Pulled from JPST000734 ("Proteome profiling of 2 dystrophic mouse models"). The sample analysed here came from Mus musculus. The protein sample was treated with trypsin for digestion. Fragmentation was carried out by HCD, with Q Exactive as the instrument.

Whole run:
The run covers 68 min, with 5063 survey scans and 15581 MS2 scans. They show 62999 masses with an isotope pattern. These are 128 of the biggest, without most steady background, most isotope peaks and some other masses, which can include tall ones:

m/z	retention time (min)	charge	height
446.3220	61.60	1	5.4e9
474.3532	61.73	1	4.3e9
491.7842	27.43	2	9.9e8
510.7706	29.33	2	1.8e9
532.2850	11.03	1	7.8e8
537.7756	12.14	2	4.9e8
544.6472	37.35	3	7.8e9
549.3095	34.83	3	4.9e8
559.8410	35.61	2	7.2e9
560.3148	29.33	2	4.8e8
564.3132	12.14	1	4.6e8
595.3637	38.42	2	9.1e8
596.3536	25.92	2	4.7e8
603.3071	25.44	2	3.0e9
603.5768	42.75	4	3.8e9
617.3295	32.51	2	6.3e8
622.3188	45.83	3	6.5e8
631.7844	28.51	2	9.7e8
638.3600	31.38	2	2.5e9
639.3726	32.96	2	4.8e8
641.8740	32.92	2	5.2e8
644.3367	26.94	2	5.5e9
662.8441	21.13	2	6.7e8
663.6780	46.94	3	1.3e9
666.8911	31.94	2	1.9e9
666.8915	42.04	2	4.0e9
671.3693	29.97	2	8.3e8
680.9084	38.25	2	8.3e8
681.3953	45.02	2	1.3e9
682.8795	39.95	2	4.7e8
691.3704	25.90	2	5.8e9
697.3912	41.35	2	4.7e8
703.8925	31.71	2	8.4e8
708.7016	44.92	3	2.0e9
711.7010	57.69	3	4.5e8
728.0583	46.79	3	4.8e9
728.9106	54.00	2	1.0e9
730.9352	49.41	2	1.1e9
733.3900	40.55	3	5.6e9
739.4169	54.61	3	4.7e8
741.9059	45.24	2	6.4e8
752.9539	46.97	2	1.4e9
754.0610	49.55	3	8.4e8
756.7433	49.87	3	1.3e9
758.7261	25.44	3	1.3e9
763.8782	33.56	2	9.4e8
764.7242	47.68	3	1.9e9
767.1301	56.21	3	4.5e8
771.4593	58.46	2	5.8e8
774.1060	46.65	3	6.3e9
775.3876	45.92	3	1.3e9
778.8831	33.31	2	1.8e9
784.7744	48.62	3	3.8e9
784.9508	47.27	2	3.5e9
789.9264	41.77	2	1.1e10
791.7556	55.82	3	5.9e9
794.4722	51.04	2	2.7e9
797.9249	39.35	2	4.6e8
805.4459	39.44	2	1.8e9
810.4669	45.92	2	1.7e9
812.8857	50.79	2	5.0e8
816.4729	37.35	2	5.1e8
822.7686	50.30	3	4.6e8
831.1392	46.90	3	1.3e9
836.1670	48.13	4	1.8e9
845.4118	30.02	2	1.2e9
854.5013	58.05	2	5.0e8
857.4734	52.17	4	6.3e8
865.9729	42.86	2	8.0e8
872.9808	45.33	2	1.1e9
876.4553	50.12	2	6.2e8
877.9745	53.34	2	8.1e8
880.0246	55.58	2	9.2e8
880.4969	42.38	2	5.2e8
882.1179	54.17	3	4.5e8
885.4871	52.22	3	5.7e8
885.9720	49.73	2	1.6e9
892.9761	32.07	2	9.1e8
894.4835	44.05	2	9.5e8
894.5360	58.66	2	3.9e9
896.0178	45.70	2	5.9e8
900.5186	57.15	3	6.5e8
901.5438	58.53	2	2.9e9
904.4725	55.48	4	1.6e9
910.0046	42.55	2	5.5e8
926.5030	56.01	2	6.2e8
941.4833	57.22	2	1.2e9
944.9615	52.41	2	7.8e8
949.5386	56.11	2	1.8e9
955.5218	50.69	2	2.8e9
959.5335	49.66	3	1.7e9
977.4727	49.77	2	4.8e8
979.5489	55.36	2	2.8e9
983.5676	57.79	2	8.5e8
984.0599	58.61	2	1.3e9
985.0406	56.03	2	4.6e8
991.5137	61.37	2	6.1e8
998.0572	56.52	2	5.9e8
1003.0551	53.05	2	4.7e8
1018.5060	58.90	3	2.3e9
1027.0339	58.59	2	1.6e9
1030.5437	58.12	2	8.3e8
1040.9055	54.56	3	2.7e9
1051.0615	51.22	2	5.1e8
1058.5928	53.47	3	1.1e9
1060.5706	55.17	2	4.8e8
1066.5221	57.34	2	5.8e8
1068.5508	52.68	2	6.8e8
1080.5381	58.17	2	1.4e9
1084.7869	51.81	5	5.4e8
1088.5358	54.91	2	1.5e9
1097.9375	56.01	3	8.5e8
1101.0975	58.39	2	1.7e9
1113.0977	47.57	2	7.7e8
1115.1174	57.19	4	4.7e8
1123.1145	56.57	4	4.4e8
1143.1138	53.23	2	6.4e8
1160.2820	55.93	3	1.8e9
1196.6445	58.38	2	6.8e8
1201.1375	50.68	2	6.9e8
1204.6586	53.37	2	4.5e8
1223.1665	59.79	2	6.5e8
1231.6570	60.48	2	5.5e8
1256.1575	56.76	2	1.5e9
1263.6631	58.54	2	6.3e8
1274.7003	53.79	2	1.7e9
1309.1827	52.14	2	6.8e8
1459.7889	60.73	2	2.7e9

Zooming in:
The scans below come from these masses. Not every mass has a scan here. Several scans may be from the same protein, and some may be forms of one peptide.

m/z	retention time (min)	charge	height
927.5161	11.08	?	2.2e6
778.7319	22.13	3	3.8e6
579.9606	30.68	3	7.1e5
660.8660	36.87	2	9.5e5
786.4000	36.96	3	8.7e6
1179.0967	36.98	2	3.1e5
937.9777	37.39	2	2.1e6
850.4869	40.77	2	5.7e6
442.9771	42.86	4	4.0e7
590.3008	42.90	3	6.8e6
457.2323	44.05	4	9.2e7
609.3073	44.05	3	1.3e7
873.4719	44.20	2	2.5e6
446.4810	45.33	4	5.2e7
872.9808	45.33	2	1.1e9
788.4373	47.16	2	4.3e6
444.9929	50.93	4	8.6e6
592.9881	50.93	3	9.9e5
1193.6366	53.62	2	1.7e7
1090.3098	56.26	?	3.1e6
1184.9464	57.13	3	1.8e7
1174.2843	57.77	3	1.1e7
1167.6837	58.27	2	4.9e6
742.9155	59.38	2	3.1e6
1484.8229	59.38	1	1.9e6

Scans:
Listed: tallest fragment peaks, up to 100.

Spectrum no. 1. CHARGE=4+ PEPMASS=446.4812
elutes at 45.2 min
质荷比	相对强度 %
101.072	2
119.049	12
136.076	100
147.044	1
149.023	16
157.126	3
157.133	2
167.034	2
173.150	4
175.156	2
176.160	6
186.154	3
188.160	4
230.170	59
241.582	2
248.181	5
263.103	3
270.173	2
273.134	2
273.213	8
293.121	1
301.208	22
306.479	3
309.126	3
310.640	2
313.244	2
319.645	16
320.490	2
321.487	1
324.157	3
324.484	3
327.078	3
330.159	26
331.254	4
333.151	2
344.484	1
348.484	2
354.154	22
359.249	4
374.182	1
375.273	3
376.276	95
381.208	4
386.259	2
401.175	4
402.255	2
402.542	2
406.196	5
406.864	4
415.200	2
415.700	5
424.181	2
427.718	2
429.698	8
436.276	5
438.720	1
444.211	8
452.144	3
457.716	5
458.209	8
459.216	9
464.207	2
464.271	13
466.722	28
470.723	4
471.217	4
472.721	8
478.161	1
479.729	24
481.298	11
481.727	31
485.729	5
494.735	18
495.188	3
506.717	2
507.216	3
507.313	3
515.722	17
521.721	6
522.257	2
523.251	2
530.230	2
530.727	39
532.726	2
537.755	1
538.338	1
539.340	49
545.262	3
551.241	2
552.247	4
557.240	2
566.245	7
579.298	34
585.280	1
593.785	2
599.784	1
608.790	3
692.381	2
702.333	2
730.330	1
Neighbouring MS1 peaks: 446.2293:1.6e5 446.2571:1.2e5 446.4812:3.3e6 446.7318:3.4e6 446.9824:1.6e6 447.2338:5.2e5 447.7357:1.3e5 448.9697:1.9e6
Candidate sequences: not identified

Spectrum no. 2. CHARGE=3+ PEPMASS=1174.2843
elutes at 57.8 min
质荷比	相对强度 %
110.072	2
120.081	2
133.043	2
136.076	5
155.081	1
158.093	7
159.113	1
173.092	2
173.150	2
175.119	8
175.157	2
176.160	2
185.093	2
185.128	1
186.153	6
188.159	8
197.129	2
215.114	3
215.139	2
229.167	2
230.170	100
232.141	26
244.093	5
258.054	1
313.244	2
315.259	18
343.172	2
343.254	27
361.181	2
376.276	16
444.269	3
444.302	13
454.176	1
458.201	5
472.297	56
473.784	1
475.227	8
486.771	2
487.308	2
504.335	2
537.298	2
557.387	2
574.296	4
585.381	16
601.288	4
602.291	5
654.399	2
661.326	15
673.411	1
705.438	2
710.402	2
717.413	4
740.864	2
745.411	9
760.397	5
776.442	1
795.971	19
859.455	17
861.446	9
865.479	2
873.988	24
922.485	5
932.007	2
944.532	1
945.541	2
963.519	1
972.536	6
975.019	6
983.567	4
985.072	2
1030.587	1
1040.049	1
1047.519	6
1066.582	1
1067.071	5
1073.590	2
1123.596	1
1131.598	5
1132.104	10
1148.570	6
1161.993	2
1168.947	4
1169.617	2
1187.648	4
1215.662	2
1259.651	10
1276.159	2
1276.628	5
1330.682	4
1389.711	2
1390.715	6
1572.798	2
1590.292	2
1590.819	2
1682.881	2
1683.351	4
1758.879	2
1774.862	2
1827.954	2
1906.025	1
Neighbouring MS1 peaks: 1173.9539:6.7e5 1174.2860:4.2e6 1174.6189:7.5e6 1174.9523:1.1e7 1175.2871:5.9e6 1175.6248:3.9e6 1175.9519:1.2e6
Candidate sequences:
- (+229.16)-LEIC(+57.02)NLTADALESDK(+229.16)LQTWTVSVNEGR (confidence 0.99)
Peak identities: 175.119 (y1 +R), 232.141 (y2 +G), 361.181 (y3 +E), 475.227 (y4 +N), 574.296 (y5 +V), 661.326 (y6 +S), 760.397 (y7 +V), 861.446 (y8 +T), 1047.519 (y9 +W), 1148.570 (y10 +T), 1276.628 (y11 +Q), 1389.711 (y12 +L), 873.988 (y13²⁺ +K(+229.16)), 975.019 (y15²⁺ +SD), 1131.598 (y18²⁺ +ALE), 343.254 (b1 +(+229.16)-L), 472.297 (b2 +E), 585.381 (b3 +I), 745.411 (b4 +C(+57.02)), 859.455 (b5 +N), 972.536 (b6 +L), 1073.590 (b7 +T), 1259.651 (b9 +AD), 1330.682 (b10 +A), 1572.798 (b12 +LE), 1774.862 (b14 +SD), 1066.582 (b15²⁺ +K(+229.16)), 158.093 (y1-NH3), 215.114 (y2-NH3), 343.172 (y3-H2O), 458.201 (y4-NH3), 865.479 (y13-NH3²⁺), 922.485 (y14-H2O²⁺), 315.259 (a1), 444.302 (a2), 557.387 (a3), 717.413 (a4), 155.081 (internal TA-H2O), 173.092 (internal TA), 185.128 (internal AL), 197.129 (internal LT-H2O), 215.139 (internal LT), 244.093 (internal NE), 673.411 (internal SDK(+229.16)L), 133.043 (imm C(cam)), 230.170 (cleaved tag), 1132.104 (y18²⁺+i)

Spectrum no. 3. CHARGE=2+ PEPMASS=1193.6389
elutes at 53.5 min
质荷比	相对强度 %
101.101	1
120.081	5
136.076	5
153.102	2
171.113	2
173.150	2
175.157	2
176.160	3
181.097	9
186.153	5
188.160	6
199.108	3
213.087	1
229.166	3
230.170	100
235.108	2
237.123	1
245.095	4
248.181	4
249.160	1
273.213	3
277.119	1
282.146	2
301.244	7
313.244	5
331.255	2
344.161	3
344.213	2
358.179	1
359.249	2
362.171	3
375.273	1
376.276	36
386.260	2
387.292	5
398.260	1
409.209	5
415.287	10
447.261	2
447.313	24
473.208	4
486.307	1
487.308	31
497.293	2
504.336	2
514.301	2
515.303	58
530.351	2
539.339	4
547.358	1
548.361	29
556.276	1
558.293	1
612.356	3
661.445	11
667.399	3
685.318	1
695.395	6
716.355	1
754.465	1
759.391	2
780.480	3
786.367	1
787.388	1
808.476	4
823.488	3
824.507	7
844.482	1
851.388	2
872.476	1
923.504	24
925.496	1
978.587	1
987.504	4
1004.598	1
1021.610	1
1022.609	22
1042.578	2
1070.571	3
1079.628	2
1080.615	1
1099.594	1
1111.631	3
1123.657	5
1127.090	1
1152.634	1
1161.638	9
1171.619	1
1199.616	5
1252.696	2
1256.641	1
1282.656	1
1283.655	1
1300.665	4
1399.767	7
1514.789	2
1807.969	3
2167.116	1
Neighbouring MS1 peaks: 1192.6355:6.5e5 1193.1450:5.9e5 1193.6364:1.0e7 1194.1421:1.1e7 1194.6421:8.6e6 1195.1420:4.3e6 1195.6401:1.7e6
Candidate sequences:
- (+229.16)-GK(+100.02)PM(+15.99)LDFETPTYITAK(+229.16) (confidence 0.85)
- something unlisted (confidence 0.15)
Peak identities: 376.276 (y1 +K(+229.16)), 447.313 (y2 +A), 548.361 (y3 +T), 661.445 (y4 +I), 824.507 (y5 +Y), 1022.609 (y7 +PT), 1123.657 (y8 +T), 1252.696 (y9 +E), 1399.767 (y10 +F), 1514.789 (y11 +D), 515.303 (b2 +(+229.16)-GK(+100.02)), 612.356 (b3 +P), 759.391 (b4 +M(+15.99)), 872.476 (b5 +L), 987.504 (b6 +D), 359.249 (y1-NH3), 530.351 (y3-H2O), 1004.598 (y7-H2O), 1807.969 (y14-CH4SO), 497.293 (b2-H2O), 695.395 (b4-CH4SO), 808.476 (b5-CH4SO), 923.504 (b6-CH4SO), 1070.571 (b7-CH4SO), 1199.616 (b8-CH4SO), 1300.665 (b9-CH4SO), 487.308 (a2), 844.482 (a5), 1161.638 (p-CH4SO²⁺), 171.113 (internal TP-CO), 181.097 (internal TP-H2O), 199.108 (internal TP), 245.095 (internal PM(+15.99)), 277.119 (internal FE), 344.161 (internal PTY-H2O), 358.179 (internal PM(+15.99)L), 362.171 (internal PTY), 473.208 (internal K(+100.02)PM(+15.99)), 120.081 (imm F), 136.076 (imm Y), 230.170 (cleaved tag)

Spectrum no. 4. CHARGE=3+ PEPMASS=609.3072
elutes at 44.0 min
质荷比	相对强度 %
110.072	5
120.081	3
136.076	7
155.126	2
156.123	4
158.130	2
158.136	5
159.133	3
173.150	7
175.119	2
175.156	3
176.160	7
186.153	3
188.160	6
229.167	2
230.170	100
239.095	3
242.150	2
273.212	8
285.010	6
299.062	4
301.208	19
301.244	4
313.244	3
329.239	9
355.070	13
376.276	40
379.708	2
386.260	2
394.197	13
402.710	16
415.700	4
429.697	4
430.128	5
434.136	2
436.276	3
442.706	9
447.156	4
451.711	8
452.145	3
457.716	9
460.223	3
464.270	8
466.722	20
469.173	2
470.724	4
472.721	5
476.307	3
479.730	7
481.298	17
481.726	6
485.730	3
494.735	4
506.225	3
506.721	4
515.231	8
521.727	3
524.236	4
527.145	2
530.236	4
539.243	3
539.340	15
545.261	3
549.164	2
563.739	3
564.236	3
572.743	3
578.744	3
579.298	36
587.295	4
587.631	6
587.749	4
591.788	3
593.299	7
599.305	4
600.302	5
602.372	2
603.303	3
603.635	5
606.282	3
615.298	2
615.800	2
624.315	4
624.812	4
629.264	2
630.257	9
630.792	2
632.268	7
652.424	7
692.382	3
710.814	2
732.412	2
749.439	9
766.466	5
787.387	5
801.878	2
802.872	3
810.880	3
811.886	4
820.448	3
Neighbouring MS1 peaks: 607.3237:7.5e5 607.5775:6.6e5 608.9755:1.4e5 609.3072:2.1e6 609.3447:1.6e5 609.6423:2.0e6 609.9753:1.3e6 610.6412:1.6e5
Candidate sequences:
- (+229.16)-AYDLQSDNLYK(+229.16) with a calcium ion in place of two protons (+37.947 Da) (unlocalised) (confidence 0.90)
Peak identities: 376.276 (y1 +K(+229.16)), 539.340 (y2 +Y), 652.424 (y3 +L), 766.466 (y4 +N), 460.223 (y5²⁺ +D(+37.95)), 624.315 (y8²⁺ +LQS), 301.208 (b1 +(+229.16)-A), 464.270 (b2 +Y), 579.298 (b3 +D), 692.382 (b4 +L), 820.448 (b5 +Q), 749.439 (y4-NH3), 451.711 (y5-NH3²⁺), 494.735 (y6-H2O²⁺), 615.800 (y8-NH3²⁺), 273.212 (a1), 436.276 (a2), 603.303 (p-H2O³⁺), 603.635 (p-NH3³⁺), 136.076 (imm Y), 230.170 (cleaved tag), 624.812 (y8²⁺+i)

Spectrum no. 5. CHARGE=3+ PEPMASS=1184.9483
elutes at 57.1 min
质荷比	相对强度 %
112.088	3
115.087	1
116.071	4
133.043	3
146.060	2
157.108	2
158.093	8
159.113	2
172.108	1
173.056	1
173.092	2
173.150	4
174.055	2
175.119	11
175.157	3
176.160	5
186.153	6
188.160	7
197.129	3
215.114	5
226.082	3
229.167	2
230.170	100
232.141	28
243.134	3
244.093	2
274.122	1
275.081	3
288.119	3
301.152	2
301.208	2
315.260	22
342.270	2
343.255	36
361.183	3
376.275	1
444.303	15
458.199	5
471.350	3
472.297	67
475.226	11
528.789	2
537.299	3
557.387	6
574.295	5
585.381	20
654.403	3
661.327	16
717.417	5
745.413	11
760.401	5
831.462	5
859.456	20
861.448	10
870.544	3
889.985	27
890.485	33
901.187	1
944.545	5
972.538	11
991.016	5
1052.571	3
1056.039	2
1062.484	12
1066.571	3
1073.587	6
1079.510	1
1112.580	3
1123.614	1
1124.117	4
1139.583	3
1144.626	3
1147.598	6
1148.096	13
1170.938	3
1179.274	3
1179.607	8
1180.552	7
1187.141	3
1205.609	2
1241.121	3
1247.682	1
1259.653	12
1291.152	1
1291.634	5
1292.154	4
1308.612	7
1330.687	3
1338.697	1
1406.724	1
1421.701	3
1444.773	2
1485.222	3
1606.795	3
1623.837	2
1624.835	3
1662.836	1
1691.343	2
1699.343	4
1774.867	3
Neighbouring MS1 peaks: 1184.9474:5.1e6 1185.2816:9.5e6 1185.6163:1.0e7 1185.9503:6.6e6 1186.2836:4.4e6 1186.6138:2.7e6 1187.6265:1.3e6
Against scan 2, the neutral mass is about 31.99 Da heavier. The peaks in common include that scan's y1, y2, y3, y4, y5, y6, y7 and y8. Moved by the same mass, divided by the ion's charge: that scan's y9 to 1079.510, y10 to 1180.552, y11 to 1308.612, y12 to 1421.701, y13²⁺ to 889.985.
Candidate sequences:
- (+229.16)-LEIC(+57.02)NLTADALESDK(+229.16)LQTW(+31.99)TVSVNEGR (confidence 0.90)
Peak identities: 175.119 (y1 +R), 232.141 (y2 +G), 361.183 (y3 +E), 475.226 (y4 +N), 574.295 (y5 +V), 661.327 (y6 +S), 760.401 (y7 +V), 861.448 (y8 +T), 1079.510 (y9 +W(+31.99)), 1180.552 (y10 +T), 1308.612 (y11 +Q), 1421.701 (y12 +L), 889.985 (y13²⁺ +K(+229.16)), 991.016 (y15²⁺ +SD), 1147.598 (y18²⁺ +ALE), 1291.152 (y21²⁺ +TAD), 343.255 (b1 +(+229.16)-L), 472.297 (b2 +E), 585.381 (b3 +I), 745.413 (b4 +C(+57.02)), 859.456 (b5 +N), 972.538 (b6 +L), 1073.587 (b7 +T), 1144.626 (b8 +A), 1259.653 (b9 +D), 1330.687 (b10 +A), 1774.867 (b14), 1066.571 (b15²⁺ +K(+229.16)), 1187.141 (b17²⁺ +LQ), 157.108 (y1-H2O), 158.093 (y1-NH3), 215.114 (y2-NH3), 458.199 (y4-NH3), 1062.484 (y9-NH3), 1338.697 (y22-H2O²⁺), 315.260 (a1), 444.303 (a2), 557.387 (a3), 717.417 (a4), 831.462 (a5), 944.545 (a6), 1179.274 (p-NH3³⁺), 173.092 (internal TA), 226.082 (internal NE-H2O), 243.134 (internal EI), 244.093 (internal NE), 274.122 (internal IC(+57.02)), 275.081 (internal C(+57.02)N), 288.119 (internal TAD), 301.152 (internal SVN), 471.350 (internal K(+229.16)L), 112.088 (imm R-NH3), 133.043 (imm C(cam)), 230.170 (cleaved tag), 890.485 (y13²⁺+i), 1148.096 (y18²⁺+i), 1179.607 (p-NH3³⁺+i)

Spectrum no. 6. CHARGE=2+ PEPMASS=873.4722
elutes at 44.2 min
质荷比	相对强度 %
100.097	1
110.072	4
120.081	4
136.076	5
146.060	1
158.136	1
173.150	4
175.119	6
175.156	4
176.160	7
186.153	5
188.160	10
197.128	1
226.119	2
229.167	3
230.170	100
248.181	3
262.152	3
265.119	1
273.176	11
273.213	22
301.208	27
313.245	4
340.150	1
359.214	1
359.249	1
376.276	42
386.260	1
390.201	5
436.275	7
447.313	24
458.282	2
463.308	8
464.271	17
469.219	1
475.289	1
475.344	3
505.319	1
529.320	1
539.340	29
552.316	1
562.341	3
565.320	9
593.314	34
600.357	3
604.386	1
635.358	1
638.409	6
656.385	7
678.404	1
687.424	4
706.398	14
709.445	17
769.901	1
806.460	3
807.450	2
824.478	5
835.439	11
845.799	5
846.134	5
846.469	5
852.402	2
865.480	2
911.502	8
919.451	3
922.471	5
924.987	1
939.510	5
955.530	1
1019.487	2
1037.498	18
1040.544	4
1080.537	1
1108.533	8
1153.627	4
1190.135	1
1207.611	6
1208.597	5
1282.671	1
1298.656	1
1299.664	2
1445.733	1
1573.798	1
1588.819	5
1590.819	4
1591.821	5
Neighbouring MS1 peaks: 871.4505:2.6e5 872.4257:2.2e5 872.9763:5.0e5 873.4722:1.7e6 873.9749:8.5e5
Candidate sequences:
- (+229.16)-AYELQ(+0.98)SDAVYK(+229.16) (confidence 0.99)
Peak identities: 376.276 (y1 +K(+229.16)), 539.340 (y2 +Y), 638.409 (y3 +V), 709.445 (y4 +A), 824.478 (y5 +D), 911.502 (y6 +S), 1040.544 (y7 +Q(+0.98)), 1153.627 (y8 +L), 1282.671 (y9 +E), 1445.733 (y10 +Y), 301.208 (b1 +(+229.16)-A), 464.271 (b2 +Y), 593.314 (b3 +E), 706.398 (b4 +L), 835.439 (b5 +Q(+0.98)), 922.471 (b6 +S), 1037.498 (b7 +D), 1108.533 (b8 +A), 1207.611 (b9 +V), 359.249 (y1-NH3), 806.460 (y5-H2O), 807.450 (y5-NH3), 1019.487 (b7-H2O), 273.213 (a1), 436.275 (a2), 565.320 (a3), 678.404 (a4), 1080.537 (a8), 136.076 (imm Y), 230.170 (cleaved tag)

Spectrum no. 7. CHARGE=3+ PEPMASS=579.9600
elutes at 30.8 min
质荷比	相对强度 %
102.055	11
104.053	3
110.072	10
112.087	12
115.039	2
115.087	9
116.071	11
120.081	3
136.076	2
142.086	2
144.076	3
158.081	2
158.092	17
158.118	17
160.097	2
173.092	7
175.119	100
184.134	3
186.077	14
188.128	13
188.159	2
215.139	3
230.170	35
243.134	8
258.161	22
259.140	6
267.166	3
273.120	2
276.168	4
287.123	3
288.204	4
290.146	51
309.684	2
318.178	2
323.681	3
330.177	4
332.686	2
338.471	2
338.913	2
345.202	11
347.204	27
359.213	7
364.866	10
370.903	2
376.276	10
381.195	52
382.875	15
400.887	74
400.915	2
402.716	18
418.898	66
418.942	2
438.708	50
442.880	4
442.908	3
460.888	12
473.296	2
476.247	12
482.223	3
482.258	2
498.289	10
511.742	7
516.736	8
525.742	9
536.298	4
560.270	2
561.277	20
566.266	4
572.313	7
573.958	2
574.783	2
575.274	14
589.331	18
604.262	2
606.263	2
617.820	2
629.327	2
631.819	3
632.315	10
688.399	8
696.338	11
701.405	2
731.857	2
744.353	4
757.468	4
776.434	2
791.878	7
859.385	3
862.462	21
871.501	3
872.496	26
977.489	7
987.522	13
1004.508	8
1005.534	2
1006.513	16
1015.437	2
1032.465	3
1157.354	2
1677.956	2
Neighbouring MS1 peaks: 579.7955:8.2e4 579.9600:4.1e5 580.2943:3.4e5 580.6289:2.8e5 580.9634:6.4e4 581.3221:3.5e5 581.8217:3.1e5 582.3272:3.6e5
Candidate sequences:
- (+229.16)-ERMDDSSVLEATR (confidence 0.99)
Peak identities: 175.119 (y1 +R), 276.168 (y2 +T), 347.204 (y3 +A), 476.247 (y4 +E), 589.331 (y5 +L), 688.399 (y6 +V), 862.462 (y8 +SS), 977.489 (y9 +D), 359.213 (b1 +(+229.16)-E), 258.161 (b2²⁺ +R), 323.681 (b3²⁺ +M), 381.195 (b4²⁺ +D), 438.708 (b5²⁺ +D), 482.223 (b6²⁺ +S), 525.742 (b7²⁺ +S), 575.274 (b8²⁺ +V), 631.819 (b9²⁺ +L), 696.338 (b10²⁺ +E), 731.857 (b11²⁺ +A), 158.092 (y1-NH3), 259.140 (y2-NH3), 330.177 (y3-NH3), 498.289 (b2-NH3), 629.327 (b3-NH3), 744.353 (b4-NH3), 859.385 (b5-NH3), 1032.465 (b7-H2O), 516.736 (b7-H2O²⁺), 566.266 (b8-H2O²⁺), 573.958 (p-H2O³⁺), 173.092 (internal AT), 215.139 (internal LE-CO), 243.134 (internal LE), 102.055 (imm E), 104.053 (imm M), 112.087 (imm R-NH3), 230.170 (cleaved tag)

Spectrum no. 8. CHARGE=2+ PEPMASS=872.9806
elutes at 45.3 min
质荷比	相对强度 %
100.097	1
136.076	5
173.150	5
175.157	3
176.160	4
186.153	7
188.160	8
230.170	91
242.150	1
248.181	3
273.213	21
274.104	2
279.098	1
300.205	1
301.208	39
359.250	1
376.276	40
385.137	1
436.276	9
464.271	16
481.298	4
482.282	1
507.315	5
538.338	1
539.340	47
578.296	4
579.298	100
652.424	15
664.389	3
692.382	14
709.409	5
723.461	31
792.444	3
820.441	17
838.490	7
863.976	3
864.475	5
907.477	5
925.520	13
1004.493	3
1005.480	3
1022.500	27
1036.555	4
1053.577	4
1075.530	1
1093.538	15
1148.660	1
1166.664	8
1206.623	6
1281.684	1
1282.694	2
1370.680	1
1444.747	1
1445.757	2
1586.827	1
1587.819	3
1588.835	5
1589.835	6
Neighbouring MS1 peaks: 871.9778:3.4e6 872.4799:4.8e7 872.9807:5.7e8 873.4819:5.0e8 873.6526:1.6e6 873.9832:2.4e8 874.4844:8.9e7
Candidate sequences:
- (+229.16)-AYDLQSDAIYK(+229.16) (confidence 0.99)
Peak identities: 376.276 (y1 +K(+229.16)), 539.340 (y2 +Y), 652.424 (y3 +I), 723.461 (y4 +A), 838.490 (y5 +D), 925.520 (y6 +S), 1053.577 (y7 +Q), 1166.664 (y8 +L), 1281.684 (y9 +D), 1444.747 (y10 +Y), 301.208 (b1 +(+229.16)-A), 464.271 (b2 +Y), 579.298 (b3 +D), 692.382 (b4 +L), 820.441 (b5 +Q), 907.477 (b6 +S), 1022.500 (b7 +D), 1093.538 (b8 +A), 1206.623 (b9 +I), 359.250 (y1-NH3), 1036.555 (y7-NH3), 1148.660 (y8-H2O), 1004.493 (b7-H2O), 1005.480 (b7-NH3), 1075.530 (b8-H2O), 273.213 (a1), 436.276 (a2), 664.389 (a4), 792.444 (a5), 863.976 (p-H2O²⁺), 864.475 (p-NH3²⁺), 242.150 (internal LQ), 274.104 (internal SDA), 279.098 (internal YD), 136.076 (imm Y), 230.170 (cleaved tag)

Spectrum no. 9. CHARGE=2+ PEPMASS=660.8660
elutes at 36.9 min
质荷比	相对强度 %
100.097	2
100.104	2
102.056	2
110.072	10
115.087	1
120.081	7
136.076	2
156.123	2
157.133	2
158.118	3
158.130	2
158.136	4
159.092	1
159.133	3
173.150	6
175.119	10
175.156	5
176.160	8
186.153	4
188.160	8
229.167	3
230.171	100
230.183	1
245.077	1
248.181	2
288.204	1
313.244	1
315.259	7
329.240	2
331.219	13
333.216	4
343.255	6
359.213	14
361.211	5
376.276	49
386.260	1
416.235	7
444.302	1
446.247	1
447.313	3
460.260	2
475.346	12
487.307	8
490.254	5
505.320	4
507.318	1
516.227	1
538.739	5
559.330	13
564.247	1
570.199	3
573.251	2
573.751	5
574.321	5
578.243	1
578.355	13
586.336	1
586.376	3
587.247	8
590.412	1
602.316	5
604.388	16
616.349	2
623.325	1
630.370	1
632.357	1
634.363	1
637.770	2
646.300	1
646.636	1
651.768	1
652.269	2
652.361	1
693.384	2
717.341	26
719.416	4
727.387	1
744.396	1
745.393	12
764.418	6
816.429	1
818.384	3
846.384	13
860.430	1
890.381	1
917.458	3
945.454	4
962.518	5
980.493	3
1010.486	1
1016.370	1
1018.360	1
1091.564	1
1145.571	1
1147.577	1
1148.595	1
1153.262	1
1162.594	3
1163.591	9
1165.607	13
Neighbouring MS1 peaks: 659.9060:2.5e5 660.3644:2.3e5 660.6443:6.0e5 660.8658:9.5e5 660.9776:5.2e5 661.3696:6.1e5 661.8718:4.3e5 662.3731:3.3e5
Candidate sequences:
- (+229.16)-EGWDEVK(+229.16) (confidence 0.99)
Peak identities: 376.276 (y1 +K(+229.16)), 475.346 (y2 +V), 604.388 (y3 +E), 719.416 (y4 +D), 962.518 (y6 +GW), 359.213 (b1 +(+229.16)-E), 416.235 (b2 +G), 602.316 (b3 +W), 717.341 (b4 +D), 846.384 (b5 +E), 945.454 (b6 +V), 586.376 (y3-H2O), 331.219 (a1), 574.321 (a3), 818.384 (a5), 917.458 (a6), 102.056 (imm E), 159.092 (imm W), 230.171 (cleaved tag)

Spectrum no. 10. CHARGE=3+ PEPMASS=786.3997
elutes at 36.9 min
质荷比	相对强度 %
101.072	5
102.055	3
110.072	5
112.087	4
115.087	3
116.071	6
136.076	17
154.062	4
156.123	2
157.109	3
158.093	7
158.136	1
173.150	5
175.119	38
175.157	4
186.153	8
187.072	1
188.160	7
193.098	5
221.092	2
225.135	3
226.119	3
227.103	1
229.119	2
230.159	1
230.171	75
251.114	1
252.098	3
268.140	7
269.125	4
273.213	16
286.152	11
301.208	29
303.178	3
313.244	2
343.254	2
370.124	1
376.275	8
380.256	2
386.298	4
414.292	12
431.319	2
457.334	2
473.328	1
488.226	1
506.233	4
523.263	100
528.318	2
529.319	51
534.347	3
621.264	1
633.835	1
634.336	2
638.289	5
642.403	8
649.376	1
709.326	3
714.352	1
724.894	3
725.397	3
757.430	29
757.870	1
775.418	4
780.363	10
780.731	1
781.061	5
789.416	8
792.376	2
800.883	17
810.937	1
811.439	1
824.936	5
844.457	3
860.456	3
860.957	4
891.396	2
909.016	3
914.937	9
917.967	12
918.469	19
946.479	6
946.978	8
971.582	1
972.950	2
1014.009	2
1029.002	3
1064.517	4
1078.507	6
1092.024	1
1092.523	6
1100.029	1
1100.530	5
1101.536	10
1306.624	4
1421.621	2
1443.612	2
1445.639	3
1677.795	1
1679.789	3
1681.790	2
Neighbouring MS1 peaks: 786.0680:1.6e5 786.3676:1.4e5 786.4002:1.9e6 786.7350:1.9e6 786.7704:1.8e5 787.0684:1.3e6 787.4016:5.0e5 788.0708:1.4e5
Candidate sequences:
- (+229.16)-ALDLDSSC(+57.02)K(+229.16)EAADGYQR (confidence 0.99)
Peak identities: 175.119 (y1 +R), 303.178 (y2 +Q), 523.263 (y4 +GY), 638.289 (y5 +D), 709.326 (y6 +A), 780.363 (y7 +A), 633.835 (y9²⁺ +K(+229.16)E), 800.883 (y12²⁺ +SSC(+57.02)), 914.937 (y14²⁺ +LD), 1029.002 (y16²⁺ +LD), 301.208 (b1 +(+229.16)-A), 414.292 (b2 +L), 529.319 (b3 +D), 642.403 (b4 +L), 757.430 (b5 +D), 844.457 (b6 +S), 724.894 (b9²⁺ +SC(+57.02)K(+229.16)), 789.416 (b10²⁺ +E), 824.936 (b11²⁺ +A), 860.456 (b12²⁺ +A), 917.967 (b13²⁺ +D), 946.479 (b14²⁺ +G), 157.109 (y1-H2O), 158.093 (y1-NH3), 286.152 (y2-NH3), 506.233 (y4-NH3), 621.264 (y5-NH3), 891.396 (y8-H2O), 792.376 (y12-NH3²⁺), 273.213 (a1), 386.298 (a2), 187.072 (internal AD), 193.098 (internal GY-CO), 221.092 (internal GY), 229.119 (internal LD), 101.072 (imm Q), 102.055 (imm E), 112.087 (imm R-NH3), 136.076 (imm Y), 230.171 (cleaved tag), 725.397 (b9²⁺+i), 860.957 (b12²⁺+i), 918.469 (b13²⁺+i), 946.978 (b14²⁺+i)

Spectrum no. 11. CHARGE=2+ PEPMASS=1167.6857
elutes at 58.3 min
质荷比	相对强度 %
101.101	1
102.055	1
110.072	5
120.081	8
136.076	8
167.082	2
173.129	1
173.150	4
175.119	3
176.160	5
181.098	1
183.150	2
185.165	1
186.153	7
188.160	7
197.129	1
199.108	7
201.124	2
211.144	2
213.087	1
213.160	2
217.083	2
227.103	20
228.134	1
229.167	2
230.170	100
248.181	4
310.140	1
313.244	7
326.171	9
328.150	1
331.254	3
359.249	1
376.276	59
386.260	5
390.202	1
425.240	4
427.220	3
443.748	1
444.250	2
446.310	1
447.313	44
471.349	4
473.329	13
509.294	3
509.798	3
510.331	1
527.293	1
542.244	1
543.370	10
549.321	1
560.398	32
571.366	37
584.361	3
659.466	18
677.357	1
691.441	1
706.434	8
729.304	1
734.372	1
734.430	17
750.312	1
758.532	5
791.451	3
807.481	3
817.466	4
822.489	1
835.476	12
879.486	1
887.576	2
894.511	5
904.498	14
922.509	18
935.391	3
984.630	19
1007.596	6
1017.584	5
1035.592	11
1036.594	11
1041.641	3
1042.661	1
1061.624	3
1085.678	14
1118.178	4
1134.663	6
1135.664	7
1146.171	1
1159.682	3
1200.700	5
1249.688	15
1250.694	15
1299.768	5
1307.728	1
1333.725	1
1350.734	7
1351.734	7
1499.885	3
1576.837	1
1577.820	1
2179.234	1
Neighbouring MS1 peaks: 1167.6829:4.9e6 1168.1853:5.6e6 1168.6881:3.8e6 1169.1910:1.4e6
Candidate sequences:
- (+229.16)-LK(+100.02)YTSIVDTPEVVLAK(+229.16) (confidence 0.90)
Peak identities: 376.276 (y1 +K(+229.16)), 447.313 (y2 +A), 560.398 (y3 +L), 659.466 (y4 +V), 758.532 (y5 +V), 887.576 (y6 +E), 984.630 (y7 +P), 1085.678 (y8 +T), 1200.700 (y9 +D), 1299.768 (y10 +V), 1499.885 (y12 +SI), 571.366 (b2 +(+229.16)-LK(+100.02)), 734.430 (b3 +Y), 835.476 (b4 +T), 922.509 (b5 +S), 1035.592 (b6 +I), 1134.663 (b7 +V), 1249.688 (b8 +D), 1350.734 (b9 +T), 1576.837 (b11 +PE), 359.249 (y1-NH3), 817.466 (b4-H2O), 904.498 (b5-H2O), 1017.584 (b6-H2O), 543.370 (a2), 706.434 (a3), 807.481 (a4), 894.511 (a5), 1007.596 (a6), 173.129 (internal SI-CO), 181.098 (internal TP-H2O), 185.165 (internal IV-CO), 199.108 (internal TP), 201.124 (internal SI), 213.160 (internal IV), 217.083 (internal DT), 227.103 (internal PE), 310.140 (internal TPE-H2O), 326.171 (internal PEV), 328.150 (internal TPE), 425.240 (internal PEVV), 427.220 (internal TPEV), 102.055 (imm E), 136.076 (imm Y), 230.170 (cleaved tag), 1036.594 (b6+i), 1135.664 (b7+i), 1250.694 (b8+i), 1351.734 (b9+i)

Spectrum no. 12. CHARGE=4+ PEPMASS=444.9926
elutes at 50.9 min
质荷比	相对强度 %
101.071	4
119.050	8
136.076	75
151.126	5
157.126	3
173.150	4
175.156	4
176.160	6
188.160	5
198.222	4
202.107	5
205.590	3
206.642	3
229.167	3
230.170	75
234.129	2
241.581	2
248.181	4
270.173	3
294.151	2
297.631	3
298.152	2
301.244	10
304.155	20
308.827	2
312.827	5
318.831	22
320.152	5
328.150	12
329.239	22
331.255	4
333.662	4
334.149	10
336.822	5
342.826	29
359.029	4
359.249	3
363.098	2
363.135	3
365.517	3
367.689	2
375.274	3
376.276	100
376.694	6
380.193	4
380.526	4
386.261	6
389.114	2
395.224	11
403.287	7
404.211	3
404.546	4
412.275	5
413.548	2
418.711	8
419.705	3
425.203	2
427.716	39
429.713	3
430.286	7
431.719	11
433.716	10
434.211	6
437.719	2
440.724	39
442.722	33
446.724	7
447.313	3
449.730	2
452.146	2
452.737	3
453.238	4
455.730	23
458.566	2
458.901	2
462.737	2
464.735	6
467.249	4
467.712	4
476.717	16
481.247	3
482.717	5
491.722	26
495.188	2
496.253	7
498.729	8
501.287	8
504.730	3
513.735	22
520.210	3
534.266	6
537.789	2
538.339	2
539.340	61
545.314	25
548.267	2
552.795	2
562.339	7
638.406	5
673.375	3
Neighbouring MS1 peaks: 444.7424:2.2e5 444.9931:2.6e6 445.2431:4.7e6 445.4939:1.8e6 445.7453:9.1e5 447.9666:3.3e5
Candidate sequences:
- (+229.16)-VTDQISDIVYK(+229.16) with a calcium ion in place of two protons (+37.947 Da) (unlocalised) (confidence 0.90)
Peak identities: 376.276 (y1 +K(+229.16)), 539.340 (y2 +Y), 270.173 (y2²⁺), 638.406 (y3 +V), 452.737 (y5²⁺ +D(+37.95)I), 496.253 (y6²⁺ +S), 552.795 (y7²⁺ +I), 329.239 (b1 +(+229.16)-V), 430.286 (b2 +T), 545.314 (b3 +D), 673.375 (b4 +Q), 359.249 (y1-NH3), 412.275 (b2-H2O), 301.244 (a1), 101.071 (imm Q), 136.076 (imm Y), 230.170 (cleaved tag), 453.238 (y5²⁺+i)

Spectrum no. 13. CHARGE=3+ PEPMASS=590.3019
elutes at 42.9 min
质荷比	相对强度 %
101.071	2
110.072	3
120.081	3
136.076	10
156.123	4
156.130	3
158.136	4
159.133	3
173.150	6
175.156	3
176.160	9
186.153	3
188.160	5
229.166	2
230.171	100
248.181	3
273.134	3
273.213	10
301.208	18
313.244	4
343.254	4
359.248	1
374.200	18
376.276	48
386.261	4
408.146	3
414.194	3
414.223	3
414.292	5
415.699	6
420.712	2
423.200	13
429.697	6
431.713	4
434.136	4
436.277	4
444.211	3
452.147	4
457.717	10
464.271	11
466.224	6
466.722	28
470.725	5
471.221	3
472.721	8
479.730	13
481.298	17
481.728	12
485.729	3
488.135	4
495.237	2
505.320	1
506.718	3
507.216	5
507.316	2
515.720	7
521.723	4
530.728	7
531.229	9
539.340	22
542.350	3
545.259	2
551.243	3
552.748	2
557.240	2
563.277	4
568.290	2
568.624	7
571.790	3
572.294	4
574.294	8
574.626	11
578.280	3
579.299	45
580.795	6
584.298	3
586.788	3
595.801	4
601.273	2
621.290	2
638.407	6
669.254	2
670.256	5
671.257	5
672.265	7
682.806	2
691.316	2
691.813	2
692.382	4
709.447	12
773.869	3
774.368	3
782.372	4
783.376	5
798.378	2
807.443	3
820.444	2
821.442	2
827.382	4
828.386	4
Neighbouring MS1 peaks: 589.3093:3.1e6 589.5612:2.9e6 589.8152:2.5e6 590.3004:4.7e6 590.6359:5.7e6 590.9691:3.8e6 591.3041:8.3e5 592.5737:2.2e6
Candidate sequences:
- (+229.16)-AYDLQSDAVYK(+229.16) plus a potassium ion in place of a proton (+37.956 Da), site not determined (confidence 0.90)
Peak identities: 376.276 (y1 +K(+229.16)), 539.340 (y2 +Y), 638.407 (y3 +V), 709.447 (y4 +A), 431.713 (y5²⁺ +D(+37.96)), 595.801 (y8²⁺ +LQS), 301.208 (b1 +(+229.16)-A), 464.271 (b2 +Y), 579.299 (b3 +D), 692.382 (b4 +L), 820.444 (b5 +Q), 359.248 (y1-NH3), 423.200 (y5-NH3²⁺), 466.224 (y6-H2O²⁺), 466.722 (y6-NH3²⁺), 273.213 (a1), 436.277 (a2), 584.298 (p-H2O³⁺), 444.211 (internal DLQS), 101.071 (imm Q), 136.076 (imm Y), 230.171 (cleaved tag), 821.442 (b5+i)

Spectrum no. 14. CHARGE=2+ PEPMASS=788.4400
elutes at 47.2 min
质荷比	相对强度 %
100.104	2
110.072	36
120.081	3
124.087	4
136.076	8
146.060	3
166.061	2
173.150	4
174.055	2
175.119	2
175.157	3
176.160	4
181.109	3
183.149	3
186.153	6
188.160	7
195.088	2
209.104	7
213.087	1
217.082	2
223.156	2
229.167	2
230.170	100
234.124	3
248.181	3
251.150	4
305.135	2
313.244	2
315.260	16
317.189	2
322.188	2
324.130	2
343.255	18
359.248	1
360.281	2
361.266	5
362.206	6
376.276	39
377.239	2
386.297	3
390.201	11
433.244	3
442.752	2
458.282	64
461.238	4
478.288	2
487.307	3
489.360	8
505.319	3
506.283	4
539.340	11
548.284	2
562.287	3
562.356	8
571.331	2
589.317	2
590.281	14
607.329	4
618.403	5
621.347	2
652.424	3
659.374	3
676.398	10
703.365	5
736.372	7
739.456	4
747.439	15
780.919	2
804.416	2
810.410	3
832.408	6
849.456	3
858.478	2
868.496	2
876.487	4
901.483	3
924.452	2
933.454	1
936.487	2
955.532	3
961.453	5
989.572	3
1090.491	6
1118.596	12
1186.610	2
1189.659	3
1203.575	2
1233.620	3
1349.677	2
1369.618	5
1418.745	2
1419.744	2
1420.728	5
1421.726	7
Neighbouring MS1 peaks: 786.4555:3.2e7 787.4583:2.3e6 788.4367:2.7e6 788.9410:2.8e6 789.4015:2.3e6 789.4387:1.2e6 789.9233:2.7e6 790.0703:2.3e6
Candidate sequences:
- (+229.16)-IN(+0.98)YSESLYK(+229.16) (confidence 0.99)
Peak identities: 376.276 (y1 +K(+229.16)), 539.340 (y2 +Y), 652.424 (y3 +L), 739.456 (y4 +S), 868.496 (y5 +E), 955.532 (y6 +S), 1118.596 (y7 +Y), 1233.620 (y8 +N(+0.98)), 343.255 (b1 +(+229.16)-I), 458.282 (b2 +N(+0.98)), 621.347 (b3 +Y), 924.452 (b6 +SES), 359.248 (y1-NH3), 315.260 (a1), 136.076 (imm Y), 230.170 (cleaved tag)

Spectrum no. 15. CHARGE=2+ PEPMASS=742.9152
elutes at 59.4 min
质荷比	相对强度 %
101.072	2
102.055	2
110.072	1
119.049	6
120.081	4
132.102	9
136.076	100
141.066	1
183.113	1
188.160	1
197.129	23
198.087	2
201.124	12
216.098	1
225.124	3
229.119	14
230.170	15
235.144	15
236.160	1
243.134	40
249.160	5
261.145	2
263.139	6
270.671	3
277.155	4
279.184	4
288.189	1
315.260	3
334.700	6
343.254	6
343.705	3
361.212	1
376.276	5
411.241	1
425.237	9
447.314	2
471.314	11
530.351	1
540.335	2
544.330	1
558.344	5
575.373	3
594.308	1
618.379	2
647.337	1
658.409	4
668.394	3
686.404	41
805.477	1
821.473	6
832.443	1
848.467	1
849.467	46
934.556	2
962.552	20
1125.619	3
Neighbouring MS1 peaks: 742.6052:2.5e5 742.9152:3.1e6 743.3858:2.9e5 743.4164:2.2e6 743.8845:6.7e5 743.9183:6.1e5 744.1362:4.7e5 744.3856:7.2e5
Candidate sequences:
- (+229.16)-LQSQYLYVEL (confidence 0.99)
Peak identities: 132.102 (y1 +L), 261.145 (y2 +E), 343.254 (b1 +(+229.16)-L), 471.314 (b2 +Q), 558.344 (b3 +S), 686.404 (b4 +Q), 849.467 (b5 +Y), 962.552 (b6 +L), 1125.619 (b7 +Y), 243.134 (y2-H2O), 540.335 (b3-H2O), 668.394 (b4-H2O), 832.443 (b5-NH3), 315.260 (a1), 530.351 (a3), 658.409 (a4), 821.473 (a5), 934.556 (a6), 198.087 (internal QS-H2O), 201.124 (internal VE-CO), 216.098 (internal QS), 229.119 (internal VE), 235.144 (internal YV-CO), 249.160 (internal YL-CO), 263.139 (internal YV), 277.155 (internal YL), 101.072 (imm Q), 102.055 (imm E), 136.076 (imm Y), 230.170 (cleaved tag)

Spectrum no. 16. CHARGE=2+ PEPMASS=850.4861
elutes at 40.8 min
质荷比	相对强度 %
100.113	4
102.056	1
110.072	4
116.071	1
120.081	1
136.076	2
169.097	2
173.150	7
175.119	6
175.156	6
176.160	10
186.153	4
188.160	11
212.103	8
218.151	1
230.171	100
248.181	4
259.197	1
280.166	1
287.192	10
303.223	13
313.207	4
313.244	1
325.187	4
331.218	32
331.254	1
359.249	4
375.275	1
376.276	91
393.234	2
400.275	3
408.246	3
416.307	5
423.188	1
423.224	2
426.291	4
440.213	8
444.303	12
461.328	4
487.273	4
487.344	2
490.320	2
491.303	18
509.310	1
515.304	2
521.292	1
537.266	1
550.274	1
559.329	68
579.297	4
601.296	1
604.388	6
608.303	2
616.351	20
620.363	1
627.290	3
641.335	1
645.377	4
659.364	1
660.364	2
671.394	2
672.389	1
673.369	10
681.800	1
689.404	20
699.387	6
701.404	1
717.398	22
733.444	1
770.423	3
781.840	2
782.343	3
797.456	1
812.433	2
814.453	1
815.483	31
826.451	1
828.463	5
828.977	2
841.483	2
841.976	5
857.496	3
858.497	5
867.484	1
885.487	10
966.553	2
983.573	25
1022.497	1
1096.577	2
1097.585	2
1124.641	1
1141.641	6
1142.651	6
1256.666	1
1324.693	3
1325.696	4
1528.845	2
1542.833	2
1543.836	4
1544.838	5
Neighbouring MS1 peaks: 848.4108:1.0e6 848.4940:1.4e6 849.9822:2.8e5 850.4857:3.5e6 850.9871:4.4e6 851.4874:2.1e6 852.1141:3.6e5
Candidate sequences:
- (+229.16)-TLDGTPAPNIDK(+229.16) (confidence 0.99)
Peak identities: 376.276 (y1 +K(+229.16)), 491.303 (y2 +D), 604.388 (y3 +I), 815.483 (y5 +PN), 983.573 (y7 +PA), 1141.641 (y9 +GT), 1256.666 (y10 +D), 331.218 (b1 +(+229.16)-T), 444.303 (b2 +L), 559.329 (b3 +D), 616.351 (b4 +G), 717.398 (b5 +T), 814.453 (b6 +P), 885.487 (b7 +A), 1096.577 (b9 +PN), 1324.693 (b11 +ID), 359.249 (y1-NH3), 701.404 (y4-NH3), 966.553 (y7-NH3), 426.291 (b2-H2O), 699.387 (b5-H2O), 867.484 (b7-H2O), 303.223 (a1), 416.307 (a2), 689.404 (a5), 857.496 (a7), 841.483 (p-H2O²⁺), 841.976 (p-NH3²⁺), 169.097 (internal PA), 212.103 (internal PN), 325.187 (internal PNI), 440.213 (internal PNID), 608.303 (internal PAPNID), 230.171 (cleaved tag), 1097.585 (b9+i), 1142.651 (y9+i), 1325.696 (b11+i)

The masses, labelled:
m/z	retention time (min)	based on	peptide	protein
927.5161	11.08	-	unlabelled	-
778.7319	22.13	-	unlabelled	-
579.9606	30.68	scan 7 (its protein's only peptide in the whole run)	(+229.16)-ERMDDSSVLEATR	Pakap (rests on one peptide)
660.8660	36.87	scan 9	(+229.16)-EGWDEVK(+229.16)	Neb
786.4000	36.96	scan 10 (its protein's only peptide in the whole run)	(+229.16)-ALDLDSSC(+57.02)K(+229.16)EAADGYQR	Stip1 (rests on one peptide)
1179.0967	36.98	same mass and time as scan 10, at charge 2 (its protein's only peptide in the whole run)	(+229.16)-ALDLDSSC(+57.02)K(+229.16)EAADGYQR	Stip1 (rests on one peptide)
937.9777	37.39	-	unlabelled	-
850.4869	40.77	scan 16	(+229.16)-TLDGTPAPNIDK(+229.16)	Anpep
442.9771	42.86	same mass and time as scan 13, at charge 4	(+229.16)-AYDLQSDAVYK(+229.16) with a potassium ion in place of a proton (+37.956 Da); the site is not settled	Neb
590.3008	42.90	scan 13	(+229.16)-AYDLQSDAVYK(+229.16) with a potassium ion in place of a proton (+37.956 Da) (unlocalised)	Neb
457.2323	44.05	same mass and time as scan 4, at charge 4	(+229.16)-AYDLQSDNLYK(+229.16) with a calcium ion in place of two protons (+37.947 Da); the site is not settled	Neb
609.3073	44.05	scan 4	(+229.16)-AYDLQSDNLYK(+229.16) and a calcium ion in place of two protons (+37.947 Da), position not fixed by the fragments	Neb
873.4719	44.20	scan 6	(+229.16)-AYELQ(+0.98)SDAVYK(+229.16)	Neb
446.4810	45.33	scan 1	unlabelled	-
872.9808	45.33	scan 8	(+229.16)-AYDLQSDAIYK(+229.16)	Neb
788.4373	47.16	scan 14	(+229.16)-IN(+0.98)YSESLYK(+229.16)	Neb
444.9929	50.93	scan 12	(+229.16)-VTDQISDIVYK(+229.16), carrying a calcium ion in place of two protons (+37.947 Da) at an undetermined site	Neb
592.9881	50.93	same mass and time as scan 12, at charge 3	(+229.16)-VTDQISDIVYK(+229.16) and a calcium ion in place of two protons (+37.947 Da), position not fixed by the fragments	Neb
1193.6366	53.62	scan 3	(+229.16)-GK(+100.02)PM(+15.99)LDFETPTYITAK(+229.16)	Neb
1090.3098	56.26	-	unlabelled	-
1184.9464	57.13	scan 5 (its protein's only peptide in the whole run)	(+229.16)-LEIC(+57.02)NLTADALESDK(+229.16)LQTW(+31.99)TVSVNEGR	Capn3 (rests on one peptide)
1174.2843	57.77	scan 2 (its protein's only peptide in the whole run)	(+229.16)-LEIC(+57.02)NLTADALESDK(+229.16)LQTWTVSVNEGR	Capn3 (rests on one peptide)
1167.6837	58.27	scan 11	(+229.16)-LK(+100.02)YTSIVDTPEVVLAK(+229.16)	Neb
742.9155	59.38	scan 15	(+229.16)-LQSQYLYVEL	Neb
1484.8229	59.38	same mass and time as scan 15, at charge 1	(+229.16)-LQSQYLYVEL	Neb

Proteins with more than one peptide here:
- Scans 3, 4, 6, 8, 9, 11, 12, 13, 14 and 15: 10 peptides of Nebulin (Neb, A0A571BF58). These scans cover residues 3232-3240, 3613-3623, 3856-3866, 4585-4595, 4636-4651, 4699-4705, 4827-4837, 5559-5569, 5914-5923 and 6670-6685 of its 7523 residues.